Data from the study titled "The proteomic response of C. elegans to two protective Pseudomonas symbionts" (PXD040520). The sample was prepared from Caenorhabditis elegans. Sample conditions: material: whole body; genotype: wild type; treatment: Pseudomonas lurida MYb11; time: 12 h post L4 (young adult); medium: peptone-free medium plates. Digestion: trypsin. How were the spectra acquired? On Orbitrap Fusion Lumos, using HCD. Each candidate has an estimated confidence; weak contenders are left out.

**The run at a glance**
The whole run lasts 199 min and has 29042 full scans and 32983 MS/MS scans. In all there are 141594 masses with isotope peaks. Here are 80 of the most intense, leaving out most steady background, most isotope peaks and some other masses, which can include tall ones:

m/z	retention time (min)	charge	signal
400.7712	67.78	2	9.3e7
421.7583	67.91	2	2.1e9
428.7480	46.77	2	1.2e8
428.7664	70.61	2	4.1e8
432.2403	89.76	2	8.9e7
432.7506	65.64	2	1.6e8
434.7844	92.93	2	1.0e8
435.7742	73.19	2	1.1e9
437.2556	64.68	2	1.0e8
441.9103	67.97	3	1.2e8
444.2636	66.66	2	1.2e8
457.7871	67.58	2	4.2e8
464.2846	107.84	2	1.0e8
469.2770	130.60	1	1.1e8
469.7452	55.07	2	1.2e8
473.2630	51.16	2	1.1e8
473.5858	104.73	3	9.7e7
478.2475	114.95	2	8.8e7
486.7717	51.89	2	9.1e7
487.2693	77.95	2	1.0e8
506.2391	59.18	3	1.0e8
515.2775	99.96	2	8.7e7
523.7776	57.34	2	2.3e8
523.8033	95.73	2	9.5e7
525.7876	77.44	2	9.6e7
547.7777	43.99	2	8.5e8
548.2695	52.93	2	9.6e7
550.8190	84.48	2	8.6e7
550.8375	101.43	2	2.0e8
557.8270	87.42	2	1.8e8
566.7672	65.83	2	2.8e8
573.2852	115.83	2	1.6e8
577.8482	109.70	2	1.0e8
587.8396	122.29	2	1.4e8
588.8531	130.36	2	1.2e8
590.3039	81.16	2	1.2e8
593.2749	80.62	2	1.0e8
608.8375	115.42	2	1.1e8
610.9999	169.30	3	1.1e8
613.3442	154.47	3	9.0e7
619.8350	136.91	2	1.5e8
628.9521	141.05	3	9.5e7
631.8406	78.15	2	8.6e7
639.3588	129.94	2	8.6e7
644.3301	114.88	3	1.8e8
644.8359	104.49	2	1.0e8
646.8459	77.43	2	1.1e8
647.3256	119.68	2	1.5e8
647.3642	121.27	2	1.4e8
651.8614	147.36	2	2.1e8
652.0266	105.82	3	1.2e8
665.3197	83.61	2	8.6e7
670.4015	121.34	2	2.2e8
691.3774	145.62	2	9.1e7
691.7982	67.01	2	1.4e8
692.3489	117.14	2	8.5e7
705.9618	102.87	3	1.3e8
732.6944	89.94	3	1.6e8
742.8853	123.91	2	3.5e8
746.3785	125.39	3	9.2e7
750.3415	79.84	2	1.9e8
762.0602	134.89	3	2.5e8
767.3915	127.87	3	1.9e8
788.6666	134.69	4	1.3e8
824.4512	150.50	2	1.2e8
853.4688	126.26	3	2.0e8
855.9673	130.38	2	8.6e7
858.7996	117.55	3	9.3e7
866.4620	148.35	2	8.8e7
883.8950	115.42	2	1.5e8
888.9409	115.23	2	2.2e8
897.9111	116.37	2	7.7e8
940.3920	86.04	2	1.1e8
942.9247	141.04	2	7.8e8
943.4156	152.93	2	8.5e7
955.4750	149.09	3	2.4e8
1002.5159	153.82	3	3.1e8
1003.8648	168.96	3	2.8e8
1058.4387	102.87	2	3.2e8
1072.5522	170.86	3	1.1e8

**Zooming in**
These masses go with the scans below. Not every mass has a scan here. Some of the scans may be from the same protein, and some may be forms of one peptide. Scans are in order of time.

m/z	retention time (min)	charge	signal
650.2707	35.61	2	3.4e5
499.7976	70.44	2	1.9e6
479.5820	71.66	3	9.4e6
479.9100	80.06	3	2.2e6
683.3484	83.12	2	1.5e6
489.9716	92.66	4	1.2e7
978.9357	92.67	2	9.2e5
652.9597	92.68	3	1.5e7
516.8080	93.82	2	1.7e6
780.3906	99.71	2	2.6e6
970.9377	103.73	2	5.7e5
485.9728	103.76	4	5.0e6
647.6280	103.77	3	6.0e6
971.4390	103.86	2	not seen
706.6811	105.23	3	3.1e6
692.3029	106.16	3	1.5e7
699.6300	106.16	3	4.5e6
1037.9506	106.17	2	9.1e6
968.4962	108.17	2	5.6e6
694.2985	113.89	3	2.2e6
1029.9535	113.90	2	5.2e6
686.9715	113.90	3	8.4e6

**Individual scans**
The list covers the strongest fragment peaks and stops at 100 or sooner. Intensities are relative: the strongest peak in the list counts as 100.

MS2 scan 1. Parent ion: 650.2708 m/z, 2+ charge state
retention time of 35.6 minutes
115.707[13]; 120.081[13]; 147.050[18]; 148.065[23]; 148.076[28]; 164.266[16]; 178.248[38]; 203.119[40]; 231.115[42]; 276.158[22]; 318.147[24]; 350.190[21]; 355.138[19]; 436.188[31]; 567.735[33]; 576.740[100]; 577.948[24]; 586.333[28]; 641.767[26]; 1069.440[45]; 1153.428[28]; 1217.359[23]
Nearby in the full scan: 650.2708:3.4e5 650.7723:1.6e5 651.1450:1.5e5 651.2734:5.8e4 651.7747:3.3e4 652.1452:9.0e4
Identified fragments: 276.158: y(2) +EK; 436.188: y(3) +C[Carbamidomethyl]; 1069.440: y(8); 231.115: b(2) +[Delta:H(2)C(2)]-FG; 318.147: b(3) +S; 1153.428: b(9); 203.119: a(2); 641.767: prec-NH3^2; 120.081: immonium F
Interpretation: [Delta:H(2)C(2)]-FGSEC[Carbamidomethyl]KEC[Carbamidomethyl]EK, 0.30
Source protein: Vitellogenin-3 (vit-3, Q9N4J2) (or a close relative), if the peptide is right

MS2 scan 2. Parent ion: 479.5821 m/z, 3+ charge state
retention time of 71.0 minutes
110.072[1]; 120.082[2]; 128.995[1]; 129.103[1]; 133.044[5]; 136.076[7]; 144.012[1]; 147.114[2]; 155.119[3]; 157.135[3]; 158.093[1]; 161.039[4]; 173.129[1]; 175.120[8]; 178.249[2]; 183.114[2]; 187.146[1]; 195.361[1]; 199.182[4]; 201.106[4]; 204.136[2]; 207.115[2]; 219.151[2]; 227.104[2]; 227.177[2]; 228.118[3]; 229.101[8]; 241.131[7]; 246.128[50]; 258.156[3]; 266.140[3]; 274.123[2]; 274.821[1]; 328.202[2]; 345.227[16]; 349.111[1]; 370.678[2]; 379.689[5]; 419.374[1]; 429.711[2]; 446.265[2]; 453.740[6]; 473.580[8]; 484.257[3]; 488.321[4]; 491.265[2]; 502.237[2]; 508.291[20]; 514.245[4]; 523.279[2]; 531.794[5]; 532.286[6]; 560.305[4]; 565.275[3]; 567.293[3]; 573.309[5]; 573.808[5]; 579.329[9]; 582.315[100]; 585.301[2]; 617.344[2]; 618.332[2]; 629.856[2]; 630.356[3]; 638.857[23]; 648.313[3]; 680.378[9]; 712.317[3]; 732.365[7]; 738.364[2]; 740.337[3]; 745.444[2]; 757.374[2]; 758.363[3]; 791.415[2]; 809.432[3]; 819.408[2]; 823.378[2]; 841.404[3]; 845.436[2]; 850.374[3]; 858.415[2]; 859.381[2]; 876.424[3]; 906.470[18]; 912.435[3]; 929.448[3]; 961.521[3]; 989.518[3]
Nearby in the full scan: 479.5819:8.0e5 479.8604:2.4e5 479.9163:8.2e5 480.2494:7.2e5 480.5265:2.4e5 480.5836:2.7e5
Identified fragments: 175.120: y(1) +R; 345.227: y(3) +GL; 508.291: y(4) +Y; 579.329: y(5) +A; 680.378: y(6) +T; 906.470: y(8) +PE; 453.740: y(8)^2; 531.794: y(9)^2 +R; 582.315: y(10)^2 +T; 638.857: y(11)^2 +I; 274.123: b(2) +C[Carbamidomethyl]I; 266.140: b(4)^2 +TR; 757.374: b(6) +PE; 858.415: b(7) +T; 429.711: b(7)^2; 929.448: b(8) +A; 158.093: y(1)-NH3; 328.202: y(3)-NH3; 491.265: y(4)-NH3; 791.415: y(7)-H2O; 523.279: y(9)-NH3^2; 573.309: y(10)-H2O^2; 573.808: y(10)-NH3^2; 629.856: y(11)-H2O^2; 514.245: b(4)-NH3; 740.337: b(6)-NH3; 370.678: b(6)-NH3^2; 912.435: b(8)-NH3; 133.044: a(1); 246.128: a(2); 473.580: prec-H2O^3; 227.104: internal PE; 258.156: internal TR; 484.257: internal TRPE; 136.076: immonium Y; 630.356: y(11)-H2O^2 iso1
Interpretation: C[Carbamidomethyl]ITRPETAYGLR, 0.99
Source protein: Vitellogenin-3 (vit-3, Q9N4J2) (or a close relative)

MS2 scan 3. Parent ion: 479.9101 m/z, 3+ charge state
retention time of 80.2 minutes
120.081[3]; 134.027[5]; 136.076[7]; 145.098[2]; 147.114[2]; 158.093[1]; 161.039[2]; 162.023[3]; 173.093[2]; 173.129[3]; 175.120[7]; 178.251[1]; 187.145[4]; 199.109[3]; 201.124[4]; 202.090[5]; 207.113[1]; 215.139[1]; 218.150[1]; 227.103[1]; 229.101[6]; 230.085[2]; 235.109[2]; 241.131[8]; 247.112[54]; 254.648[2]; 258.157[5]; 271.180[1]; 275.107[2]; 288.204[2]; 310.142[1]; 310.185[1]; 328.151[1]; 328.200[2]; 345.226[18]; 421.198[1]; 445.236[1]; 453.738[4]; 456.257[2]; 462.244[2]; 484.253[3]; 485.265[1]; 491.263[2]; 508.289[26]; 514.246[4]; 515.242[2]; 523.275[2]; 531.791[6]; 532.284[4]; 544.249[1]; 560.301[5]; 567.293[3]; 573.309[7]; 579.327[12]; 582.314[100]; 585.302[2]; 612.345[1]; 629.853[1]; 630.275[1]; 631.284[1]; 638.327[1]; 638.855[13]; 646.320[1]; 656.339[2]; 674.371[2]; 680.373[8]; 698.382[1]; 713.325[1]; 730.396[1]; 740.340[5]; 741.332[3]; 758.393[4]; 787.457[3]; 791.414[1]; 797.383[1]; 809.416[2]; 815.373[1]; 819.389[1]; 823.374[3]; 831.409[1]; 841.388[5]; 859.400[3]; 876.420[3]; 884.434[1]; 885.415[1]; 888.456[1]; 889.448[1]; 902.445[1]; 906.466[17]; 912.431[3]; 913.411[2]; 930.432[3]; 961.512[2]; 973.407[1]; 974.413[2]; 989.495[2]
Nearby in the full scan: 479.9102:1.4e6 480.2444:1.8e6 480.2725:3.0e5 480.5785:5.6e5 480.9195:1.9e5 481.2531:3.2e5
Identified fragments: no assignments
Interpretation: unknown

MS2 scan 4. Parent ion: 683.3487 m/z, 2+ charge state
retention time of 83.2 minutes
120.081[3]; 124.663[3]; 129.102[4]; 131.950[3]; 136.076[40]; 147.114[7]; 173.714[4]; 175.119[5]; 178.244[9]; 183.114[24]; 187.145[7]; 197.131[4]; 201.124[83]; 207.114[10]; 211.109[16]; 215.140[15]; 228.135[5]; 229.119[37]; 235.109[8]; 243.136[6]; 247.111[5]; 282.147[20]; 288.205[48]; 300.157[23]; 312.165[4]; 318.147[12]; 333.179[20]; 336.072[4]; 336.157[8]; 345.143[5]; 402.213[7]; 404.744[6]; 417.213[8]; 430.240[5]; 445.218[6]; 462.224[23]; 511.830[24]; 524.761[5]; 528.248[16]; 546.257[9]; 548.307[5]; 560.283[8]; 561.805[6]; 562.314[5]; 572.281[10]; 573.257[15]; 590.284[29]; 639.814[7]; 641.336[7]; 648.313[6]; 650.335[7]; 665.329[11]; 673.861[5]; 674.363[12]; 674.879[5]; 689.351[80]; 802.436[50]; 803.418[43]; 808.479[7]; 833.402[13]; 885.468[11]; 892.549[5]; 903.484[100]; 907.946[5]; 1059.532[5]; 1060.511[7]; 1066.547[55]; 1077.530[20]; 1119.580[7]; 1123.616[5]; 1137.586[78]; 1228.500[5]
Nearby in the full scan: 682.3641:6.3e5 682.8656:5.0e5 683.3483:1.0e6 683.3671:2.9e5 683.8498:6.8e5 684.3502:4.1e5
Identified fragments: 147.114: y(1) +K; 333.179: y(3) +GE; 462.224: y(4) +E; 590.284: y(5) +Q; 689.351: y(6) +V; 802.436: y(7) +I; 903.484: y(8) +T; 1066.547: y(9) +Y; 1137.586: y(10) +A; 229.119: b(2) +EV; 300.157: b(3) +A; 129.102: y(1)-H2O; 573.257: y(5)-NH3; 885.468: y(8)-H2O; 1119.580: y(10)-H2O; 211.109: b(2)-H2O; 282.147: b(3)-H2O; 546.257: b(5)-H2O; 201.124: a(2); 187.145: internal TI-CO; 197.131: internal TI-H2O; 207.114: internal AY-CO; 215.140: internal TI; 228.135: internal VQ; 235.109: internal AY; 318.147: internal AYT-H2O; 336.157: internal AYT; 136.076: immonium Y
Interpretation: EVAYTIVQEGEK, 0.99
Source protein: Vitellogenin-3 (vit-3, Q9N4J2) (or a close relative)

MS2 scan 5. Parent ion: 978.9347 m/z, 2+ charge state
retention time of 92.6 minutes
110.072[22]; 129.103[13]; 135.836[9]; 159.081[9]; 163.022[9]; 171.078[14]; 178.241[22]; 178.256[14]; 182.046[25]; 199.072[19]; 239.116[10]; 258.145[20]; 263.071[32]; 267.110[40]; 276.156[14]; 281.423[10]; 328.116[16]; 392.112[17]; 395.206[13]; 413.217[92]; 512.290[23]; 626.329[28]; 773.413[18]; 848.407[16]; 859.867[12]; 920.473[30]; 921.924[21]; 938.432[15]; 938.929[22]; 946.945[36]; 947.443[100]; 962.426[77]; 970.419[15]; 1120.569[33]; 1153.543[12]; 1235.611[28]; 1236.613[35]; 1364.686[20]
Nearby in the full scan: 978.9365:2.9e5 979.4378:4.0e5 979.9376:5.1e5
Identified fragments: 276.156: y(2) +EK; 413.217: y(3) +H; 512.290: y(4) +V; 626.329: y(5) +N; 920.473: y(7) +FF; 1120.569: y(9) +SL; 1235.611: y(10) +D; 263.071: b(2) +DM[Oxidation]; 392.112: b(3) +E; 129.103: y(1)-H2O; 258.145: y(2)-H2O; 395.206: y(3)-H2O; 199.072: b(2)-CH4SO; 328.116: b(3)-CH4SO; 946.945: prec-CH4SO^2; 970.419: prec-NH3^2; 110.072: immonium H; 1236.613: y(10) iso1
Interpretation: DM[Oxidation]ESDKDSLFFNVHEK, 0.99
Source protein: Vitellogenin-3 (vit-3, Q9N4J2) (or a close relative)

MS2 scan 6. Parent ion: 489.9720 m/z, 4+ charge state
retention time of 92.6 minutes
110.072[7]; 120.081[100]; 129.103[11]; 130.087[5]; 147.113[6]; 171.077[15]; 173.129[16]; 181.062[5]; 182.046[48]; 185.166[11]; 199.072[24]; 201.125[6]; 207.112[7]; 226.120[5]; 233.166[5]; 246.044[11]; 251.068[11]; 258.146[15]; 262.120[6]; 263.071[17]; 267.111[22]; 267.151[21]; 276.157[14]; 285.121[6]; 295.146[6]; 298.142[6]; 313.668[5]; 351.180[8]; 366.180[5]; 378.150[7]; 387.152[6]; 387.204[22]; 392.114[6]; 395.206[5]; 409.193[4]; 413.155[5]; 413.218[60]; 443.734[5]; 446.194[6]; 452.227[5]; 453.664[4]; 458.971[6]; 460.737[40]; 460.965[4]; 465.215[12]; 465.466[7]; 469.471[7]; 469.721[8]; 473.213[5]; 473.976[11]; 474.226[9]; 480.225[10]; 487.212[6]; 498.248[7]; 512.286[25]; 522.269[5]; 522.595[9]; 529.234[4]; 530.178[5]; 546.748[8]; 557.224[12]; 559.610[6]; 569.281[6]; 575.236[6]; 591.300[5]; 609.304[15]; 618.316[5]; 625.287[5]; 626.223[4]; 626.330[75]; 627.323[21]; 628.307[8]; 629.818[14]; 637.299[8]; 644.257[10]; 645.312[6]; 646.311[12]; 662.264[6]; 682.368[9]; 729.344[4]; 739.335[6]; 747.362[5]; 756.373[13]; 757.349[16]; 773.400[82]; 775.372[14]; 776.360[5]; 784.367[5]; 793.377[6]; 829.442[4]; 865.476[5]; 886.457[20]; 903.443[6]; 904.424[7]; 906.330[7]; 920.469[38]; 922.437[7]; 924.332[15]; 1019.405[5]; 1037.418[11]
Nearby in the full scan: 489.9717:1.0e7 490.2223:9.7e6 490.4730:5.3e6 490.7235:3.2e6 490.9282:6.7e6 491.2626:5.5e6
The same neutral mass as scan 5, in a different charge state and at about the same time. Shared peaks include that scan's b(2), b(3), y(2), y(3), y(4), y(5) and y(7).
Identified fragments: 147.113: y(1) +K; 276.157: y(2) +E; 413.218: y(3) +H; 207.112: y(3)^2; 512.286: y(4) +V; 626.330: y(5) +N; 313.668: y(5)^2; 773.400: y(6) +F; 387.204: y(6)^2; 920.469: y(7) +F; 460.737: y(7)^2; 618.316: y(10)^2 +DSL; 522.595: y(13)^3 +SDK; 263.071: b(2) +DM[Oxidation]; 392.114: b(3) +E; 924.332: b(8); 1037.418: b(9) +L; 129.103: y(1)-H2O; 130.087: y(1)-NH3; 258.146: y(2)-H2O; 395.206: y(3)-H2O; 609.304: y(5)-NH3; 756.373: y(6)-NH3; 903.443: y(7)-NH3; 452.227: y(7)-NH3^2; 199.072: b(2)-CH4SO; 530.178: b(5)-CH4SO; 906.330: b(8)-H2O; 453.664: b(8)-H2O^2; 1019.405: b(9)-H2O; 473.976: prec-CH4SO^4; 173.129: internal SL-CO; 201.125: internal SL; 262.120: internal FN; 267.111: internal HE; 267.151: internal FF-CO; 295.146: internal FF; 351.180: internal NVH; 366.180: internal VHE; 409.193: internal FFN; 446.194: internal SDKD; 480.225: internal NVHE; 498.248: internal FNVH; 110.072: immonium H; 120.081: immonium F; 474.226: prec-CH4SO^4 iso1
Interpretation: DM[Oxidation]ESDKDSLFFNVHEK, 0.99
Source protein: Vitellogenin-3 (vit-3, Q9N4J2) (or a close relative)

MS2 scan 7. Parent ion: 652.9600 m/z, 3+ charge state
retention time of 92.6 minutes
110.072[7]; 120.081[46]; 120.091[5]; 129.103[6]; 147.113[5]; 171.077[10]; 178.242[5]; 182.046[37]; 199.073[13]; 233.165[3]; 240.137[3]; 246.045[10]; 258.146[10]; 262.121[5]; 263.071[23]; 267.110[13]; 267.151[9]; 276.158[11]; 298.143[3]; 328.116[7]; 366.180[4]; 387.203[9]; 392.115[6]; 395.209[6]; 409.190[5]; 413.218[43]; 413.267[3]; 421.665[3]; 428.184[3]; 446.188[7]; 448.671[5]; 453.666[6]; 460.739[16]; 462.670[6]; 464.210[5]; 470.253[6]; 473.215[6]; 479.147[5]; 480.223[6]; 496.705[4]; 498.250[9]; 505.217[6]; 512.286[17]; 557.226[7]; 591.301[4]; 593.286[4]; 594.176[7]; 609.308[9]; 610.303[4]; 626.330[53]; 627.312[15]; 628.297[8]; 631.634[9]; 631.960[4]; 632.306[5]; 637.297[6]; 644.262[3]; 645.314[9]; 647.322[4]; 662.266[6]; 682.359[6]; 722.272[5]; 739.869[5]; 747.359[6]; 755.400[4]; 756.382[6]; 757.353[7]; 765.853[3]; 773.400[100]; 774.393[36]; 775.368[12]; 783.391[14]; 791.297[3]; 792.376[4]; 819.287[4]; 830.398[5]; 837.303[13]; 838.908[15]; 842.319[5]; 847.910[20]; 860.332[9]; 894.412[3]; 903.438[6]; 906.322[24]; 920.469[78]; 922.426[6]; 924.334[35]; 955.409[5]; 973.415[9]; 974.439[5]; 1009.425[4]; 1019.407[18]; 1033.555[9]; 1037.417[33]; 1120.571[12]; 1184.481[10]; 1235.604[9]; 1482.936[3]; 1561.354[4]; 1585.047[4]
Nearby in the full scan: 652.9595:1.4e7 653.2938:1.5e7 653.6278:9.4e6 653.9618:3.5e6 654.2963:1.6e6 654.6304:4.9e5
Same neutral mass as scan 6, in a different charge state and at about the same time. Shared peaks include scan 6's y(2), y(3), y(4), y(5), y(6), y(6)^2, y(7) and y(7)^2.
Identified fragments: 147.113: y(1) +K; 276.158: y(2) +E; 413.218: y(3) +H; 512.286: y(4) +V; 626.330: y(5) +N; 773.400: y(6) +F; 387.203: y(6)^2; 920.469: y(7) +F; 460.739: y(7)^2; 1033.555: y(8) +L; 1235.604: y(10) +DS; 682.359: y(11)^2 +K; 739.869: y(12)^2 +D; 783.391: y(13)^2 +S; 847.910: y(14)^2 +E; 263.071: b(2) +DM[Oxidation]; 392.115: b(3) +E; 479.147: b(4) +S; 594.176: b(5) +D; 722.272: b(6) +K; 837.303: b(7) +D; 924.334: b(8) +S; 462.670: b(8)^2; 1037.417: b(9) +L; 1184.481: b(10) +F; 129.103: y(1)-H2O; 258.146: y(2)-H2O; 395.209: y(3)-H2O; 609.308: y(5)-NH3; 903.438: y(7)-NH3; 838.908: y(14)-H2O^2; 199.073: b(2)-CH4SO; 328.116: b(3)-CH4SO; 819.287: b(7)-H2O; 860.332: b(8)-CH4SO; 906.322: b(8)-H2O; 453.666: b(8)-H2O^2; 973.415: b(9)-CH4SO; 1019.407: b(9)-H2O; 1009.425: a(9); 631.634: prec-CH4SO^3; 262.121: internal FN; 267.110: internal HE; 366.180: internal VHE; 409.190: internal FFN; 446.188: internal SDKD; 480.223: internal NVHE; 498.250: internal FNVH; 110.072: immonium H; 120.081: immonium F
Interpretation: DM[Oxidation]ESDKDSLFFNVHEK, 0.99
Source protein: Vitellogenin-3 (vit-3, Q9N4J2) (or a close relative)

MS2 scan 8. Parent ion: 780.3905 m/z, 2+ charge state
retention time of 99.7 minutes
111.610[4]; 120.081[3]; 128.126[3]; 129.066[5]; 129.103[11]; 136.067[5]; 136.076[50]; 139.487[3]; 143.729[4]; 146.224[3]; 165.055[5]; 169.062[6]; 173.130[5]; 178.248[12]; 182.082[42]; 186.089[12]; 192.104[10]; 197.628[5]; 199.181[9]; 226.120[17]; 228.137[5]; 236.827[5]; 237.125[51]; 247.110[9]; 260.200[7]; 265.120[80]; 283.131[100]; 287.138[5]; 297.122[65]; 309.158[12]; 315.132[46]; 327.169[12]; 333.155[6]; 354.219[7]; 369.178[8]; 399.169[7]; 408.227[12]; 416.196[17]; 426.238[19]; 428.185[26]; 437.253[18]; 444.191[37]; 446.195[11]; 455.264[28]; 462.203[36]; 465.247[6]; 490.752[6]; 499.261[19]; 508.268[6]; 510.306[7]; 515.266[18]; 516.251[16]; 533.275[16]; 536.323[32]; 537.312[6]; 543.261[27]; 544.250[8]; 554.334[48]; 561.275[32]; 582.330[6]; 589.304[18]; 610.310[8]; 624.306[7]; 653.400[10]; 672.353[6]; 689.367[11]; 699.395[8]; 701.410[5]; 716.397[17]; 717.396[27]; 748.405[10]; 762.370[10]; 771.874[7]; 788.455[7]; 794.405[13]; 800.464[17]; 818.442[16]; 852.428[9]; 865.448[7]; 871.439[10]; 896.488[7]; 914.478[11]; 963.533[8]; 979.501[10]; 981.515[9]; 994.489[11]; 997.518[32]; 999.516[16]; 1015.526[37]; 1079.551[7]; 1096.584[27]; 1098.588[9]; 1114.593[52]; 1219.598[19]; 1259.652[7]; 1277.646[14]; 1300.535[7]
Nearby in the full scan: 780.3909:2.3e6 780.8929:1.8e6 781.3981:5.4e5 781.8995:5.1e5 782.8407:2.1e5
Identified fragments: 182.082: y(1) +Y; 283.131: y(2) +T; 446.195: y(3) +Y; 999.516: y(8); 1098.588: y(9) +V; 315.132: b(3) +EGQ; 462.203: b(4) +F; 561.275: b(5) +V; 689.367: b(6) +K; 914.478: b(8) +PQ; 1015.526: b(9) +T; 508.268: b(9)^2; 1114.593: b(10) +V; 265.120: y(2)-H2O; 428.185: y(3)-H2O; 981.515: y(8)-H2O; 169.062: b(2)-H2O; 297.122: b(3)-H2O; 444.191: b(4)-H2O; 543.261: b(5)-H2O; 997.518: b(9)-H2O; 499.261: b(9)-H2O^2; 1096.584: b(10)-H2O; 1259.652: b(11)-H2O; 287.138: a(3); 533.275: a(5); 771.874: prec-NH3^2; 186.089: internal GQ; 226.120: internal PQ; 309.158: internal PQT-H2O; 327.169: internal PQT; 426.238: internal PQTV; 455.264: internal KPQT; 589.304: internal PQTVY; 120.081: immonium F; 136.076: immonium Y
Interpretation: EGQFVKPQTVYTY, 0.99
Source protein: Vitellogenin-3 (vit-3, Q9N4J2) (or a close relative)

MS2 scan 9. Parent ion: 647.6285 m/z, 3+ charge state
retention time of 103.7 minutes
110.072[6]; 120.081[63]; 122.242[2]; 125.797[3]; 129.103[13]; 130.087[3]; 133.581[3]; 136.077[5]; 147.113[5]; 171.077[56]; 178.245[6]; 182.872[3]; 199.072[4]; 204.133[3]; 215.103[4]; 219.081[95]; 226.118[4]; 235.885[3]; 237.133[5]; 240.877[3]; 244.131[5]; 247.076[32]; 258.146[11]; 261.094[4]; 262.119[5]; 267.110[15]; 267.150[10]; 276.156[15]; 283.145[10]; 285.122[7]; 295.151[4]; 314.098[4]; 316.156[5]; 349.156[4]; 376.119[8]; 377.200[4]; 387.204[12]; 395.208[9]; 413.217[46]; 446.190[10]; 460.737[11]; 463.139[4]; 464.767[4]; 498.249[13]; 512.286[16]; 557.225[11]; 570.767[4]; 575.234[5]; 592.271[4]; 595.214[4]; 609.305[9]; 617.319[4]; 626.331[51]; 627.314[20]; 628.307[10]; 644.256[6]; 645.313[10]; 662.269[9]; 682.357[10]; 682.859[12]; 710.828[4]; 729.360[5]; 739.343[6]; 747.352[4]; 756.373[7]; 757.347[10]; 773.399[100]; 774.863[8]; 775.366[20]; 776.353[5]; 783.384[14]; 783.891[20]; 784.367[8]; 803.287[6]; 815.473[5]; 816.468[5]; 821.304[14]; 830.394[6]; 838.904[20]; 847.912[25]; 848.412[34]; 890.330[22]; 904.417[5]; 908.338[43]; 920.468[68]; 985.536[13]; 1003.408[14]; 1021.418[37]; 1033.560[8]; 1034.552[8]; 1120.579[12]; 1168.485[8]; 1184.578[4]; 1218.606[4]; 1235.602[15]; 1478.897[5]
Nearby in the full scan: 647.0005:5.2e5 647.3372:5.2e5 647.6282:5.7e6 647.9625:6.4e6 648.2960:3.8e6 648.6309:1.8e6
Relative to scan 5, this peptide measures about 15.99 Da lighter. Shared peaks include scan 5's y(2), y(3), y(4), y(5), y(7), y(9) and y(10). Moved by the same mass: that scan's b(2) to 247.076, b(3) to 376.119.
Identified fragments: 147.113: y(1) +K; 276.156: y(2) +E; 413.217: y(3) +H; 512.286: y(4) +V; 626.331: y(5) +N; 773.399: y(6) +F; 387.204: y(6)^2; 920.468: y(7) +F; 460.737: y(7)^2; 1033.560: y(8) +L; 1120.579: y(9) +S; 1235.602: y(10) +D; 682.357: y(11)^2 +K; 783.384: y(13)^2 +SD; 847.912: y(14)^2 +E; 247.076: b(2) +DM; 376.119: b(3) +E; 821.304: b(7); 908.338: b(8) +S; 1021.418: b(9) +L; 1168.485: b(10) +F; 129.103: y(1)-H2O; 130.087: y(1)-NH3; 258.146: y(2)-H2O; 395.208: y(3)-H2O; 609.305: y(5)-NH3; 756.373: y(6)-NH3; 774.863: y(13)-NH3^2; 838.904: y(14)-H2O^2; 904.417: y(15)-H2O^2; 803.287: b(7)-H2O; 890.330: b(8)-H2O; 1003.408: b(9)-H2O; 219.081: a(2); 244.131: internal DK; 261.094: internal ME; 262.119: internal FN; 267.110: internal HE; 446.190: internal SDKD; 498.249: internal FNVH; 110.072: immonium H; 120.081: immonium F; 682.859: y(11)^2 iso1; 783.891: y(13)^2 iso1; 848.412: y(14)^2 iso1
Interpretation: DMESDKDSLFFNVHEK, 0.99
Source protein: Vitellogenin-3 (vit-3, Q9N4J2) (or a close relative)

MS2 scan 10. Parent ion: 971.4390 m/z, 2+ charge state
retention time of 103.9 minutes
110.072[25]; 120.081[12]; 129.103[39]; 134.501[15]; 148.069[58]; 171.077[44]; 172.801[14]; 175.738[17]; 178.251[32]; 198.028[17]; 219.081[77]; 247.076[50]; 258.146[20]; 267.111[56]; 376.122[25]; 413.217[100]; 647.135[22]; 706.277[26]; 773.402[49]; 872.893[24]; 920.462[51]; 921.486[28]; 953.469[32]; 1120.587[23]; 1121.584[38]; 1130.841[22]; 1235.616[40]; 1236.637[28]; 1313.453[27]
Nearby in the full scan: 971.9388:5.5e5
Identified fragments: 413.217: y(3) +HEK; 773.402: y(6) +FNV; 920.462: y(7) +F; 1120.587: y(9) +SL; 1235.616: y(10) +D; 247.076: b(2) +DM; 376.122: b(3) +E; 706.277: b(6) +SDK; 129.103: y(1)-H2O; 258.146: y(2)-H2O; 219.081: a(2); 267.111: internal HE; 110.072: immonium H; 120.081: immonium F; 1121.584: y(9) iso1
Interpretation: DMESDKDSLFFNVHEK at M+1, 0.90
Source protein: Vitellogenin-3 (vit-3, Q9N4J2) (or a close relative)

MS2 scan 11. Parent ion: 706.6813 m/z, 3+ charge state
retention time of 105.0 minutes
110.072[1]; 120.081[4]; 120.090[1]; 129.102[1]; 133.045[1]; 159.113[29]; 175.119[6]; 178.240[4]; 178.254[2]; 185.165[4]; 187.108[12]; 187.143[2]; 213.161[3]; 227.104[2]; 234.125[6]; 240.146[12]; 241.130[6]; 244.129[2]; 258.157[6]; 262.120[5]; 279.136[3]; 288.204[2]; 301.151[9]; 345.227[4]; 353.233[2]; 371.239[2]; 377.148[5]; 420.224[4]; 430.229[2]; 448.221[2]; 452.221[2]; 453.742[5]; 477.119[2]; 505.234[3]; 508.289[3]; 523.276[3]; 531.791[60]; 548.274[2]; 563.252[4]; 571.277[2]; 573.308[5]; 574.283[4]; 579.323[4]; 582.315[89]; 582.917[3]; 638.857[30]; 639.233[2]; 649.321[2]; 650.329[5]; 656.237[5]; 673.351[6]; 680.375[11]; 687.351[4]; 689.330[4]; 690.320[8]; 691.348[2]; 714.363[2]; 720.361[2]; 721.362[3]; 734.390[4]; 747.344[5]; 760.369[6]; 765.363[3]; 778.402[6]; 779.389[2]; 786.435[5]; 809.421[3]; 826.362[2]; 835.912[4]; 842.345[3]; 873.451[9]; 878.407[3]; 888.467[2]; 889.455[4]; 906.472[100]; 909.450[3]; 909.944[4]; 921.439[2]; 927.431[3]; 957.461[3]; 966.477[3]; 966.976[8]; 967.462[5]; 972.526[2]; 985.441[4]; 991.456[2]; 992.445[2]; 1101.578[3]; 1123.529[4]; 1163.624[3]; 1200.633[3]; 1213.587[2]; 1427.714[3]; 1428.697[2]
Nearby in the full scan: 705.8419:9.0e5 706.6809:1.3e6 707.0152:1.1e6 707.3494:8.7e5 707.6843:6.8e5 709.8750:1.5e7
Relative to scan 2, the neutral mass is about 681.30 Da heavier. Recurring here: scan 2's y(4), y(5), y(6), y(8), y(8)^2, y(9)^2, y(10)^2 and y(11)^2.
Identified fragments: 175.119: y(1) +R; 288.204: y(2) +L; 345.227: y(3) +G; 508.289: y(4) +Y; 579.323: y(5) +A; 680.375: y(6) +T; 809.421: y(7) +E; 906.472: y(8) +P; 453.742: y(8)^2; 531.791: y(9)^2 +R; 1163.624: y(10) +T; 582.315: y(10)^2; 638.857: y(11)^2 +I; 1427.714: y(12) +C[Trioxidation]; 714.363: y(12)^2; 778.402: y(13)^2 +K; 835.912: y(14)^2 +D; 909.450: y(15)^2 +F; 966.477: y(16)^2 +N; 187.108: b(2) +SV; 301.151: b(3) +N; 448.221: b(4) +F; 563.252: b(5) +D; 691.348: b(6) +K; 842.345: b(7) +C[Trioxidation]; 888.467: y(8)-H2O; 889.455: y(8)-NH3; 523.276: y(9)-NH3^2; 573.308: y(10)-H2O^2; 957.461: y(16)-H2O^2; 878.407: b(15)-H2O^2; 159.113: a(2); 420.224: a(4); 227.104: internal PE; 234.125: internal NF-CO; 240.146: internal TR-H2O; 244.129: internal DK; 258.157: internal TR; 262.120: internal NF; 377.148: internal NFD; 120.081: immonium F; 909.944: y(15)^2 iso1
Interpretation: SVNFDKC[Trioxidation]ITRPETAYGLR, 0.90
Source protein: Vitellogenin-3 (vit-3, Q9N4J2) (or a close relative)

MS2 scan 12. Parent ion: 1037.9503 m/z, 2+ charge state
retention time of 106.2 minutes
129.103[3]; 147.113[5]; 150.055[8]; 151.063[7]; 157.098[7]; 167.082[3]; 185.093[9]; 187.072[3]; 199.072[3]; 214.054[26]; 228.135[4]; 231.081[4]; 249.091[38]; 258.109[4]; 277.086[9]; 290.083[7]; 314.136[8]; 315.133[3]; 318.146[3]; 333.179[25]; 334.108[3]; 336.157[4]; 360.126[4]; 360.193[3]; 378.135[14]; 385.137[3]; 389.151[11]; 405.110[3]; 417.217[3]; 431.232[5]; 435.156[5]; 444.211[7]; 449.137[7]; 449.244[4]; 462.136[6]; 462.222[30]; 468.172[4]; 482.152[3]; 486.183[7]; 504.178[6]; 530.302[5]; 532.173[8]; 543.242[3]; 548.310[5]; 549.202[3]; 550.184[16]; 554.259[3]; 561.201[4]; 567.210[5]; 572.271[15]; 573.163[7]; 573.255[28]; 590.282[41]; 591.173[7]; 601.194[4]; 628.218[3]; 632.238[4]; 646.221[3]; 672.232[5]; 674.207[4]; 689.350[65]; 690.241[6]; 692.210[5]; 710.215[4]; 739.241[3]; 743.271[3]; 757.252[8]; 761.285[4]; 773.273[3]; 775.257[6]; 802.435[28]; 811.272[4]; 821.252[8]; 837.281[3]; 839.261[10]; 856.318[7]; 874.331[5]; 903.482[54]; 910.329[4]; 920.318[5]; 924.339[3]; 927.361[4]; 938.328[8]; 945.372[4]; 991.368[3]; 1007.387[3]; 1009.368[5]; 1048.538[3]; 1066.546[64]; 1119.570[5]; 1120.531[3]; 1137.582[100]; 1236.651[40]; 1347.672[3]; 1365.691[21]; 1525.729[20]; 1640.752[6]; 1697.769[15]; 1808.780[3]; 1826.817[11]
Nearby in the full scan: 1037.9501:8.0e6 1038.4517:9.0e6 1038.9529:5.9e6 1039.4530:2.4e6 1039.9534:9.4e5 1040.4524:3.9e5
Against scan 4, the neutral mass is about 709.20 Da heavier. Shared peaks include scan 4's y(3), y(4), y(5), y(6), y(7), y(8), y(9) and y(10). Shifted by that mass: that scan's b(2) to 938.328 (b(8) here), b(3) to 1009.368 (b(9) here).
Identified fragments: 147.113: y(1) +K; 333.179: y(3) +GE; 462.222: y(4) +E; 590.282: y(5) +Q; 689.350: y(6) +V; 802.435: y(7) +I; 903.482: y(8) +T; 1066.546: y(9) +Y; 1137.582: y(10) +A; 1236.651: y(11) +V; 1365.691: y(12) +E; 1525.729: y(13) +C[Carbamidomethyl]; 1640.752: y(14) +D; 1697.769: y(15) +G; 1826.817: y(16) +E; 249.091: b(2) +TM[Oxidation]; 378.135: b(3) +E; 435.156: b(4) +G; 550.184: b(5) +D; 710.215: b(6) +C[Carbamidomethyl]; 839.261: b(7) +E; 938.328: b(8) +V; 1009.368: b(9) +A; 129.103: y(1)-H2O; 444.211: y(4)-H2O; 572.271: y(5)-H2O; 573.255: y(5)-NH3; 1048.538: y(9)-H2O; 1119.570: y(10)-H2O; 185.093: b(2)-CH4SO; 231.081: b(2)-H2O; 314.136: b(3)-CH4SO; 360.126: b(3)-H2O; 486.183: b(5)-CH4SO; 532.173: b(5)-H2O; 692.210: b(6)-H2O; 775.257: b(7)-CH4SO; 821.252: b(7)-H2O; 874.331: b(8)-CH4SO; 920.318: b(8)-H2O; 945.372: b(9)-CH4SO; 910.329: a(8); 187.072: internal EG; 228.135: internal VQ; 258.109: internal QE; 277.086: internal M[Oxidation]E; 290.083: internal C[Carbamidomethyl]E; 315.133: internal QEG; 318.146: internal AYT-H2O; 334.108: internal M[Oxidation]EG; 336.157: internal AYT; 389.151: internal C[Carbamidomethyl]EV; 405.110: internal DC[Carbamidomethyl]E; 449.137: internal M[Oxidation]EGD; 449.244: internal AYTI; 504.178: internal DC[Carbamidomethyl]EV
Interpretation: TM[Oxidation]EGDC[Carbamidomethyl]EVAYTIVQEGEK, 0.99
Source protein: Vitellogenin-3 (vit-3, Q9N4J2) (or a close relative)

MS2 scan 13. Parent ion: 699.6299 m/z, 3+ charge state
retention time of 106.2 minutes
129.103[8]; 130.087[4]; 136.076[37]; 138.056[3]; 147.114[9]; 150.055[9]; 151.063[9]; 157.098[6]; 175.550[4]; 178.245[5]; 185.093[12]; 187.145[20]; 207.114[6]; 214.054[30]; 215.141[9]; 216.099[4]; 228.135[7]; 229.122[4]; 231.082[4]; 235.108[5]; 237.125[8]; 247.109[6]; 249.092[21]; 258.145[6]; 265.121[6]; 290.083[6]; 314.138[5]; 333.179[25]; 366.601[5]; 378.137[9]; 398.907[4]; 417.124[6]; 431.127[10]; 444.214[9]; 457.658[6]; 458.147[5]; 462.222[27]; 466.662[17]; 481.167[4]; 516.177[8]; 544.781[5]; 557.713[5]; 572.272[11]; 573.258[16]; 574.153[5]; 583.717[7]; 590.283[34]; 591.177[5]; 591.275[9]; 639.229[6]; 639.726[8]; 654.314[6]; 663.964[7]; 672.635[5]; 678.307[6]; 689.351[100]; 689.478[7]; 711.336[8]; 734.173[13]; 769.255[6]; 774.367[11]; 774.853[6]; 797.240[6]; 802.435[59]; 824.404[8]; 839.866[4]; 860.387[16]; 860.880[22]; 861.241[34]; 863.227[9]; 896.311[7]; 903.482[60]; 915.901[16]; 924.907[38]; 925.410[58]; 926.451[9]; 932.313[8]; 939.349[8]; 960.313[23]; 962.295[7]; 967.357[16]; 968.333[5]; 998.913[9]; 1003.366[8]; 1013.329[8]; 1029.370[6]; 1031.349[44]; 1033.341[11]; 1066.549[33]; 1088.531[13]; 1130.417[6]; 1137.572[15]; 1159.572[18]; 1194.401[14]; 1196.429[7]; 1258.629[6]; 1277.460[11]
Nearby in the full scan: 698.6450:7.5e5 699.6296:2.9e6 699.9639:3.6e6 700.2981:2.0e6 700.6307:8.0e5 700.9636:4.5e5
Relative to scan 12, this peptide measures about 21.98 Da heavier. The peaks in common include that scan's y(1), y(3), y(4), y(5), y(6), y(7), y(8) and y(9). Shifted by that mass: scan 12's b(7) to 861.241, b(8) to 960.313, b(9) to 1031.349.
Identified fragments: 147.114: y(1) +K; 333.179: y(3) +GE; 462.222: y(4) +E; 590.283: y(5) +Q; 689.351: y(6) +V; 802.435: y(7) +I; 903.482: y(8) +T; 1066.549: y(9) +Y; 774.367: y(13)^2; 860.387: y(15)^2 +GD; 924.907: y(16)^2 +E; 249.092: b(2) +TM[Oxidation]; 378.137: b(3) +E; 861.241: b(7); 960.313: b(8) +V; 1031.349: b(9) +A; 129.103: y(1)-H2O; 130.087: y(1)-NH3; 258.145: y(2)-H2O; 444.214: y(4)-H2O; 572.272: y(5)-H2O; 573.258: y(5)-NH3; 915.901: y(16)-H2O^2; 185.093: b(2)-CH4SO; 231.082: b(2)-H2O; 314.138: b(3)-CH4SO; 797.240: b(7)-CH4SO; 896.311: b(8)-CH4SO; 967.357: b(9)-CH4SO; 1013.329: b(9)-H2O; 1130.417: b(10)-CH4SO; 1277.460: b(11)-H2O; 932.313: a(8); 187.145: internal TI-CO; 207.114: internal AY-CO; 215.141: internal TI; 228.135: internal VQ; 235.108: internal AY; 237.125: internal YT-CO; 247.109: internal YT-H2O; 265.121: internal YT; 136.076: immonium Y; 925.410: y(16)^2 iso1
Interpretation: TM[Oxidation]EGDC[Carbamidomethyl]EVAYTIVQEGEK with a sodium ion in place of a proton (+21.982 Da); the site is not settled, 0.90
Source protein: Vitellogenin-3 (vit-3, Q9N4J2) (or a close relative)

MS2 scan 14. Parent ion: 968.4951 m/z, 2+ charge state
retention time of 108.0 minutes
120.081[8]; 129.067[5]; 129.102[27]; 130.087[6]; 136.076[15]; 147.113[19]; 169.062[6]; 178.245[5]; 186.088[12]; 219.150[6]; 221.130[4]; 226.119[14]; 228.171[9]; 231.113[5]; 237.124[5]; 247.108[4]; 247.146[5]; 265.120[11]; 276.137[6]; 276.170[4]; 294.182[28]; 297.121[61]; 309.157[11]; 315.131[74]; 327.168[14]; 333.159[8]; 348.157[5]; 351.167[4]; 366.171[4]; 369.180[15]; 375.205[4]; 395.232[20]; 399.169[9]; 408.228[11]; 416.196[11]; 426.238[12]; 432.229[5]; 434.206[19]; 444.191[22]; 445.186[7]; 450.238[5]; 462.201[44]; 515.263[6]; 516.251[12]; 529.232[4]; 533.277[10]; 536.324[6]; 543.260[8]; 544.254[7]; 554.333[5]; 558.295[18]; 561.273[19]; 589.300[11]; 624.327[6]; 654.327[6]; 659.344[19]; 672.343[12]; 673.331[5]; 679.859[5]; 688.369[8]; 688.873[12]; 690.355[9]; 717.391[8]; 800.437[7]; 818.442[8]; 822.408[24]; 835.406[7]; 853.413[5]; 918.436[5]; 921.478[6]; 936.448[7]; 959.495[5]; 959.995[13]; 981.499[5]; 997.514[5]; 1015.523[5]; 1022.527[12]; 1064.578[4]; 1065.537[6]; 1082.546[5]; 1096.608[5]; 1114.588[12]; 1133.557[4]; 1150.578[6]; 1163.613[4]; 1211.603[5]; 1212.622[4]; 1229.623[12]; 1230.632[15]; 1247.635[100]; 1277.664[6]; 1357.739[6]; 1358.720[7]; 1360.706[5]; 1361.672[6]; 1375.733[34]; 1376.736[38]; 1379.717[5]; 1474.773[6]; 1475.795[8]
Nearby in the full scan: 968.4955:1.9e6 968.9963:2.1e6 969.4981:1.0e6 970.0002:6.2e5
Compared with scan 8, the neutral mass is about 376.21 Da heavier. Recurring here: scan 8's b(3), b(4), b(5), b(9) and b(10). Moved by the same mass: that scan's y(1) to 558.295 (y(4) here), y(2) to 659.344 (y(5) here), y(3) to 822.408 (y(6) here), y(8) to 1375.733 (y(11) here).
Identified fragments: 147.113: y(1) +K; 294.182: y(2) +F; 395.232: y(3) +T; 558.295: y(4) +Y; 659.344: y(5) +T; 822.408: y(6) +Y; 921.478: y(7) +V; 1022.527: y(8) +T; 1150.578: y(9) +Q; 1247.635: y(10) +P; 624.327: y(10)^2; 1375.733: y(11) +K; 688.369: y(11)^2; 315.131: b(3) +EGQ; 462.201: b(4) +F; 561.273: b(5) +V; 1015.523: b(9); 1114.588: b(10) +V; 1277.664: b(11) +Y; 129.102: y(1)-H2O; 130.087: y(1)-NH3; 276.170: y(2)-H2O; 1133.557: y(9)-NH3; 1229.623: y(10)-H2O; 1357.739: y(11)-H2O; 1358.720: y(11)-NH3; 679.859: y(11)-NH3^2; 169.062: b(2)-H2O; 297.121: b(3)-H2O; 444.191: b(4)-H2O; 543.260: b(5)-H2O; 672.343: b(6)-NH3; 997.514: b(9)-H2O; 1360.706: b(12)-H2O; 1361.672: b(12)-NH3; 434.206: a(4); 533.277: a(5); 959.495: prec-H2O^2; 959.995: prec-NH3^2; 186.088: internal GQ; 219.150: internal FV-CO; 226.119: internal PQ; 228.171: internal VK; 237.124: internal YT-CO; 247.108: internal YT-H2O; 247.146: internal FV; 265.120: internal YT; 276.137: internal QF; 309.157: internal PQT-H2O; 327.168: internal PQT; 333.159: internal GQF; 375.205: internal QFV; 426.238: internal PQTV; 432.229: internal GQFV; 529.232: internal YTYT; 589.300: internal PQTVY; 120.081: immonium F; 136.076: immonium Y; 688.873: y(11)^2 iso1; 1230.632: y(10)-H2O iso1; 1376.736: y(11) iso1
Interpretation: EGQFVKPQTVYTYTFK, 0.99
Source protein: Vitellogenin-3 (vit-3, Q9N4J2) (or a close relative)

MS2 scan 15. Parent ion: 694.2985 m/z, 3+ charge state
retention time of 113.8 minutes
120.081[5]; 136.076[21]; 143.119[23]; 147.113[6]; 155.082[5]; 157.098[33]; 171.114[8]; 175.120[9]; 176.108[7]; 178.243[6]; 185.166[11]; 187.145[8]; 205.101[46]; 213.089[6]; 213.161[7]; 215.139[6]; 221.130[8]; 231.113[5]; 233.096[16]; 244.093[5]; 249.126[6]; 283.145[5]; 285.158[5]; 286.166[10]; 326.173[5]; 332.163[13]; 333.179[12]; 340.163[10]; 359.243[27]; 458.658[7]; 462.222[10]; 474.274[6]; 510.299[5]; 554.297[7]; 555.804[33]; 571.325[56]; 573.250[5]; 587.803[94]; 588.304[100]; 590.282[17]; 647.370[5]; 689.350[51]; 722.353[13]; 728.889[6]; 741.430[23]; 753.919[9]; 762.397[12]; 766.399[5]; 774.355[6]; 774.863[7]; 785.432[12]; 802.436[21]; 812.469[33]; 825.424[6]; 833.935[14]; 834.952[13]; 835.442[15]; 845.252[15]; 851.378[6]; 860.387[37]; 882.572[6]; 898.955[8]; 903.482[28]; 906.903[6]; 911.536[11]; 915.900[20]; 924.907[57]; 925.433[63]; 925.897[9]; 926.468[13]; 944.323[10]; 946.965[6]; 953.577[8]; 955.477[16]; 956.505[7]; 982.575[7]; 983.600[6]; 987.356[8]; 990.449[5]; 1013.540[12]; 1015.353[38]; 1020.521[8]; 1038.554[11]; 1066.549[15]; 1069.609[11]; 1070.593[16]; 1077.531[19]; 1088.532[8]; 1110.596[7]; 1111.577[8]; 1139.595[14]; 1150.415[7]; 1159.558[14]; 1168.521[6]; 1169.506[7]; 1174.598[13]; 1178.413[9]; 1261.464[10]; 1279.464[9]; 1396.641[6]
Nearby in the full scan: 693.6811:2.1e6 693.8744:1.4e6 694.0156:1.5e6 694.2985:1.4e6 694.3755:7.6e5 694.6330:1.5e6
Compared with scan 13, this peptide measures about 15.99 Da lighter. Recurring here: that scan's y(5), y(6), y(7), y(8), y(9), y(13)^2, y(15)^2 and y(16)^2. Shifted by that mass: that scan's b(2) to 233.096, b(7) to 845.252, b(8) to 944.323, b(9) to 1015.353.
Identified fragments: 147.113: y(1) +K; 333.179: y(3) +GE; 462.222: y(4) +E; 590.282: y(5) +Q; 689.350: y(6) +V; 802.436: y(7) +I; 903.482: y(8) +T; 1066.549: y(9) +Y; 774.355: y(13)^2; 860.387: y(15)^2 +GD; 924.907: y(16)^2 +E; 233.096: b(2) +TM; 845.252: b(7); 944.323: b(8) +V; 1015.353: b(9) +A; 1178.413: b(10) +Y; 1279.464: b(11) +T; 573.250: y(5)-NH3; 851.378: y(15)-H2O^2; 915.900: y(16)-H2O^2; 1261.464: b(11)-H2O; 205.101: a(2); 987.356: a(9); 1150.415: a(10); 136.076: immonium Y; 774.863: y(13)^2 iso1
Interpretation: TMEGDC[Carbamidomethyl]EVAYTIVQEGEK plus a sodium ion in place of a proton (+21.982 Da), site not determined, 0.90
Source protein: Vitellogenin-3 (vit-3, Q9N4J2) (or a close relative)

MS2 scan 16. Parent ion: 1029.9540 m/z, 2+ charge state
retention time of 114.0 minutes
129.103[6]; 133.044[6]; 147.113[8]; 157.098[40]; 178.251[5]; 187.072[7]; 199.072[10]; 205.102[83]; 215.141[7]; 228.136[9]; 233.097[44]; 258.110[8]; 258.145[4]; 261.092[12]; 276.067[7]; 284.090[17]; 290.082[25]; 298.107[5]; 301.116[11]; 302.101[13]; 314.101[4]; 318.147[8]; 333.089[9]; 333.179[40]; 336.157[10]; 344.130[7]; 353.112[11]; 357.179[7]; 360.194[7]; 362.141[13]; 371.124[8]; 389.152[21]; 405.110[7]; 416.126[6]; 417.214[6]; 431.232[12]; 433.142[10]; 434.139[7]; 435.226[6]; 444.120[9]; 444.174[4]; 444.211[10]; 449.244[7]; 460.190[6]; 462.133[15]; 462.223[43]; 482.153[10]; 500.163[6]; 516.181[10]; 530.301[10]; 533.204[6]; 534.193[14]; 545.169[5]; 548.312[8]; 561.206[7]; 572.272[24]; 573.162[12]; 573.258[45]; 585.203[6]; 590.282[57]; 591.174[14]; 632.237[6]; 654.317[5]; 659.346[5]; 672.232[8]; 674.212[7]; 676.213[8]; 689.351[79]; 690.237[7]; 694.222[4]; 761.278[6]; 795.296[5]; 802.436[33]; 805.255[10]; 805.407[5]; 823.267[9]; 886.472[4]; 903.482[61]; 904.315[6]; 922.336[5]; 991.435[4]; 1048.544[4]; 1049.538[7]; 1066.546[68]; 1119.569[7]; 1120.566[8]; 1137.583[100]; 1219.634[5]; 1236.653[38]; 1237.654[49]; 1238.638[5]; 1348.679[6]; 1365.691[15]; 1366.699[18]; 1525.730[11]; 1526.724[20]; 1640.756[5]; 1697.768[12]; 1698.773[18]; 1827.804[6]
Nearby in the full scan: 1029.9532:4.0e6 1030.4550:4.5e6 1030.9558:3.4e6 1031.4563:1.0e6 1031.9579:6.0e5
Against scan 12, the neutral mass is about 15.99 Da lighter. The peaks in common include scan 12's y(8), y(9), y(10), y(11), y(12), y(13), y(14) and y(15). Moved by the same mass: that scan's b(2) to 233.097, b(3) to 362.141, b(5) to 534.193, b(6) to 694.222, b(7) to 823.267.
Identified fragments: 147.113: y(1) +K; 333.179: y(3) +GE; 462.223: y(4) +E; 590.282: y(5) +Q; 689.351: y(6) +V; 802.436: y(7) +I; 903.482: y(8) +T; 1066.546: y(9) +Y; 1137.583: y(10) +A; 1236.653: y(11) +V; 1365.691: y(12) +E; 1525.730: y(13) +C[Carbamidomethyl]; 1640.756: y(14) +D; 1697.768: y(15) +G; 233.097: b(2) +TM; 362.141: b(3) +E; 534.193: b(5) +GD; 694.222: b(6) +C[Carbamidomethyl]; 823.267: b(7) +E; 922.336: b(8) +V; 129.103: y(1)-H2O; 258.145: y(2)-H2O; 444.211: y(4)-H2O; 572.272: y(5)-H2O; 573.258: y(5)-NH3; 1048.544: y(9)-H2O; 1119.569: y(10)-H2O; 1120.566: y(10)-NH3; 1219.634: y(11)-NH3; 1348.679: y(12)-NH3; 344.130: b(3)-H2O; 516.181: b(5)-H2O; 676.213: b(6)-H2O; 805.255: b(7)-H2O; 904.315: b(8)-H2O; 205.102: a(2); 187.072: internal EG; 215.141: internal TI; 228.136: internal VQ; 258.110: internal QE; 261.092: internal ME; 276.067: internal DC[Carbamidomethyl]; 284.090: internal EGD-H2O; 290.082: internal C[Carbamidomethyl]E; 302.101: internal EGD; 318.147: internal AYT-H2O; 333.089: internal GDC[Carbamidomethyl]; 336.157: internal AYT; 357.179: internal VQE; 389.152: internal C[Carbamidomethyl]EV; 405.110: internal DC[Carbamidomethyl]E; 433.142: internal MEGD; 435.226: internal VAYT; 444.174: internal QEGE; 449.244: internal AYTI; 460.190: internal C[Carbamidomethyl]EVA; 462.133: internal EGDC[Carbamidomethyl]; 133.044: immonium C(cam); 1237.654: y(11) iso1; 1366.699: y(12) iso1; 1526.724: y(13) iso1; 1698.773: y(15) iso1
Interpretation: TMEGDC[Carbamidomethyl]EVAYTIVQEGEK, 0.99
Source protein: Vitellogenin-3 (vit-3, Q9N4J2) (or a close relative)

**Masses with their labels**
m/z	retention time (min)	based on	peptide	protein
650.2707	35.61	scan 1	[Delta:H(2)C(2)]-FGSEC[Carbamidomethyl]KEC[Carbamidomethyl]EK (only a guess)	vit-3 (or a close relative), if the peptide is right
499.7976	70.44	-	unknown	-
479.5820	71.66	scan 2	C[Carbamidomethyl]ITRPETAYGLR	vit-3 (or a close relative)
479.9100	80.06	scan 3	unknown	-
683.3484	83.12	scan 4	EVAYTIVQEGEK	vit-3 (or a close relative)
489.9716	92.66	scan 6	DM[Oxidation]ESDKDSLFFNVHEK	vit-3 (or a close relative)
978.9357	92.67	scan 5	DM[Oxidation]ESDKDSLFFNVHEK	vit-3 (or a close relative)
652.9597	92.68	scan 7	DM[Oxidation]ESDKDSLFFNVHEK	vit-3 (or a close relative)
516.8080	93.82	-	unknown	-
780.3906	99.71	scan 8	EGQFVKPQTVYTY	vit-3 (or a close relative)
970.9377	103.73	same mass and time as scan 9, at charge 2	DMESDKDSLFFNVHEK	vit-3 (or a close relative)
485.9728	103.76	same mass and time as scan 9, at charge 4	DMESDKDSLFFNVHEK	vit-3 (or a close relative)
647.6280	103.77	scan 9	DMESDKDSLFFNVHEK	vit-3 (or a close relative)
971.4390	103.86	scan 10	DMESDKDSLFFNVHEK at M+1	vit-3 (or a close relative)
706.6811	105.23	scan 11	SVNFDKC[Trioxidation]ITRPETAYGLR	vit-3 (or a close relative)
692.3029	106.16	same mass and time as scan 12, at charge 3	TM[Oxidation]EGDC[Carbamidomethyl]EVAYTIVQEGEK	vit-3 (or a close relative)
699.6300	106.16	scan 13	TM[Oxidation]EGDC[Carbamidomethyl]EVAYTIVQEGEK with a sodium ion in place of a proton (+21.982 Da) (unlocalised)	vit-3 (or a close relative)
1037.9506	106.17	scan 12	TM[Oxidation]EGDC[Carbamidomethyl]EVAYTIVQEGEK	vit-3 (or a close relative)
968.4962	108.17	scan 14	EGQFVKPQTVYTYTFK	vit-3 (or a close relative)
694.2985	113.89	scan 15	TMEGDC[Carbamidomethyl]EVAYTIVQEGEK, carrying a sodium ion in place of a proton (+21.982 Da) at an undetermined site	vit-3 (or a close relative)
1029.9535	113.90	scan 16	TMEGDC[Carbamidomethyl]EVAYTIVQEGEK	vit-3 (or a close relative)
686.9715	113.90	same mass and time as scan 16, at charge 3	TMEGDC[Carbamidomethyl]EVAYTIVQEGEK	vit-3 (or a close relative)

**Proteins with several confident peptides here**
- Scans 2, 4, 5, 6, 7, 8, 9, 10, 11, 12, 13, 14, 15 and 16: 7 peptides of Vitellogenin-3 (vit-3, Q9N4J2). These scans cover residues 161-194, 200-217 and 228-243 of its 1603 residues. Each could also come from a close relative. Scan 1 may belong here too.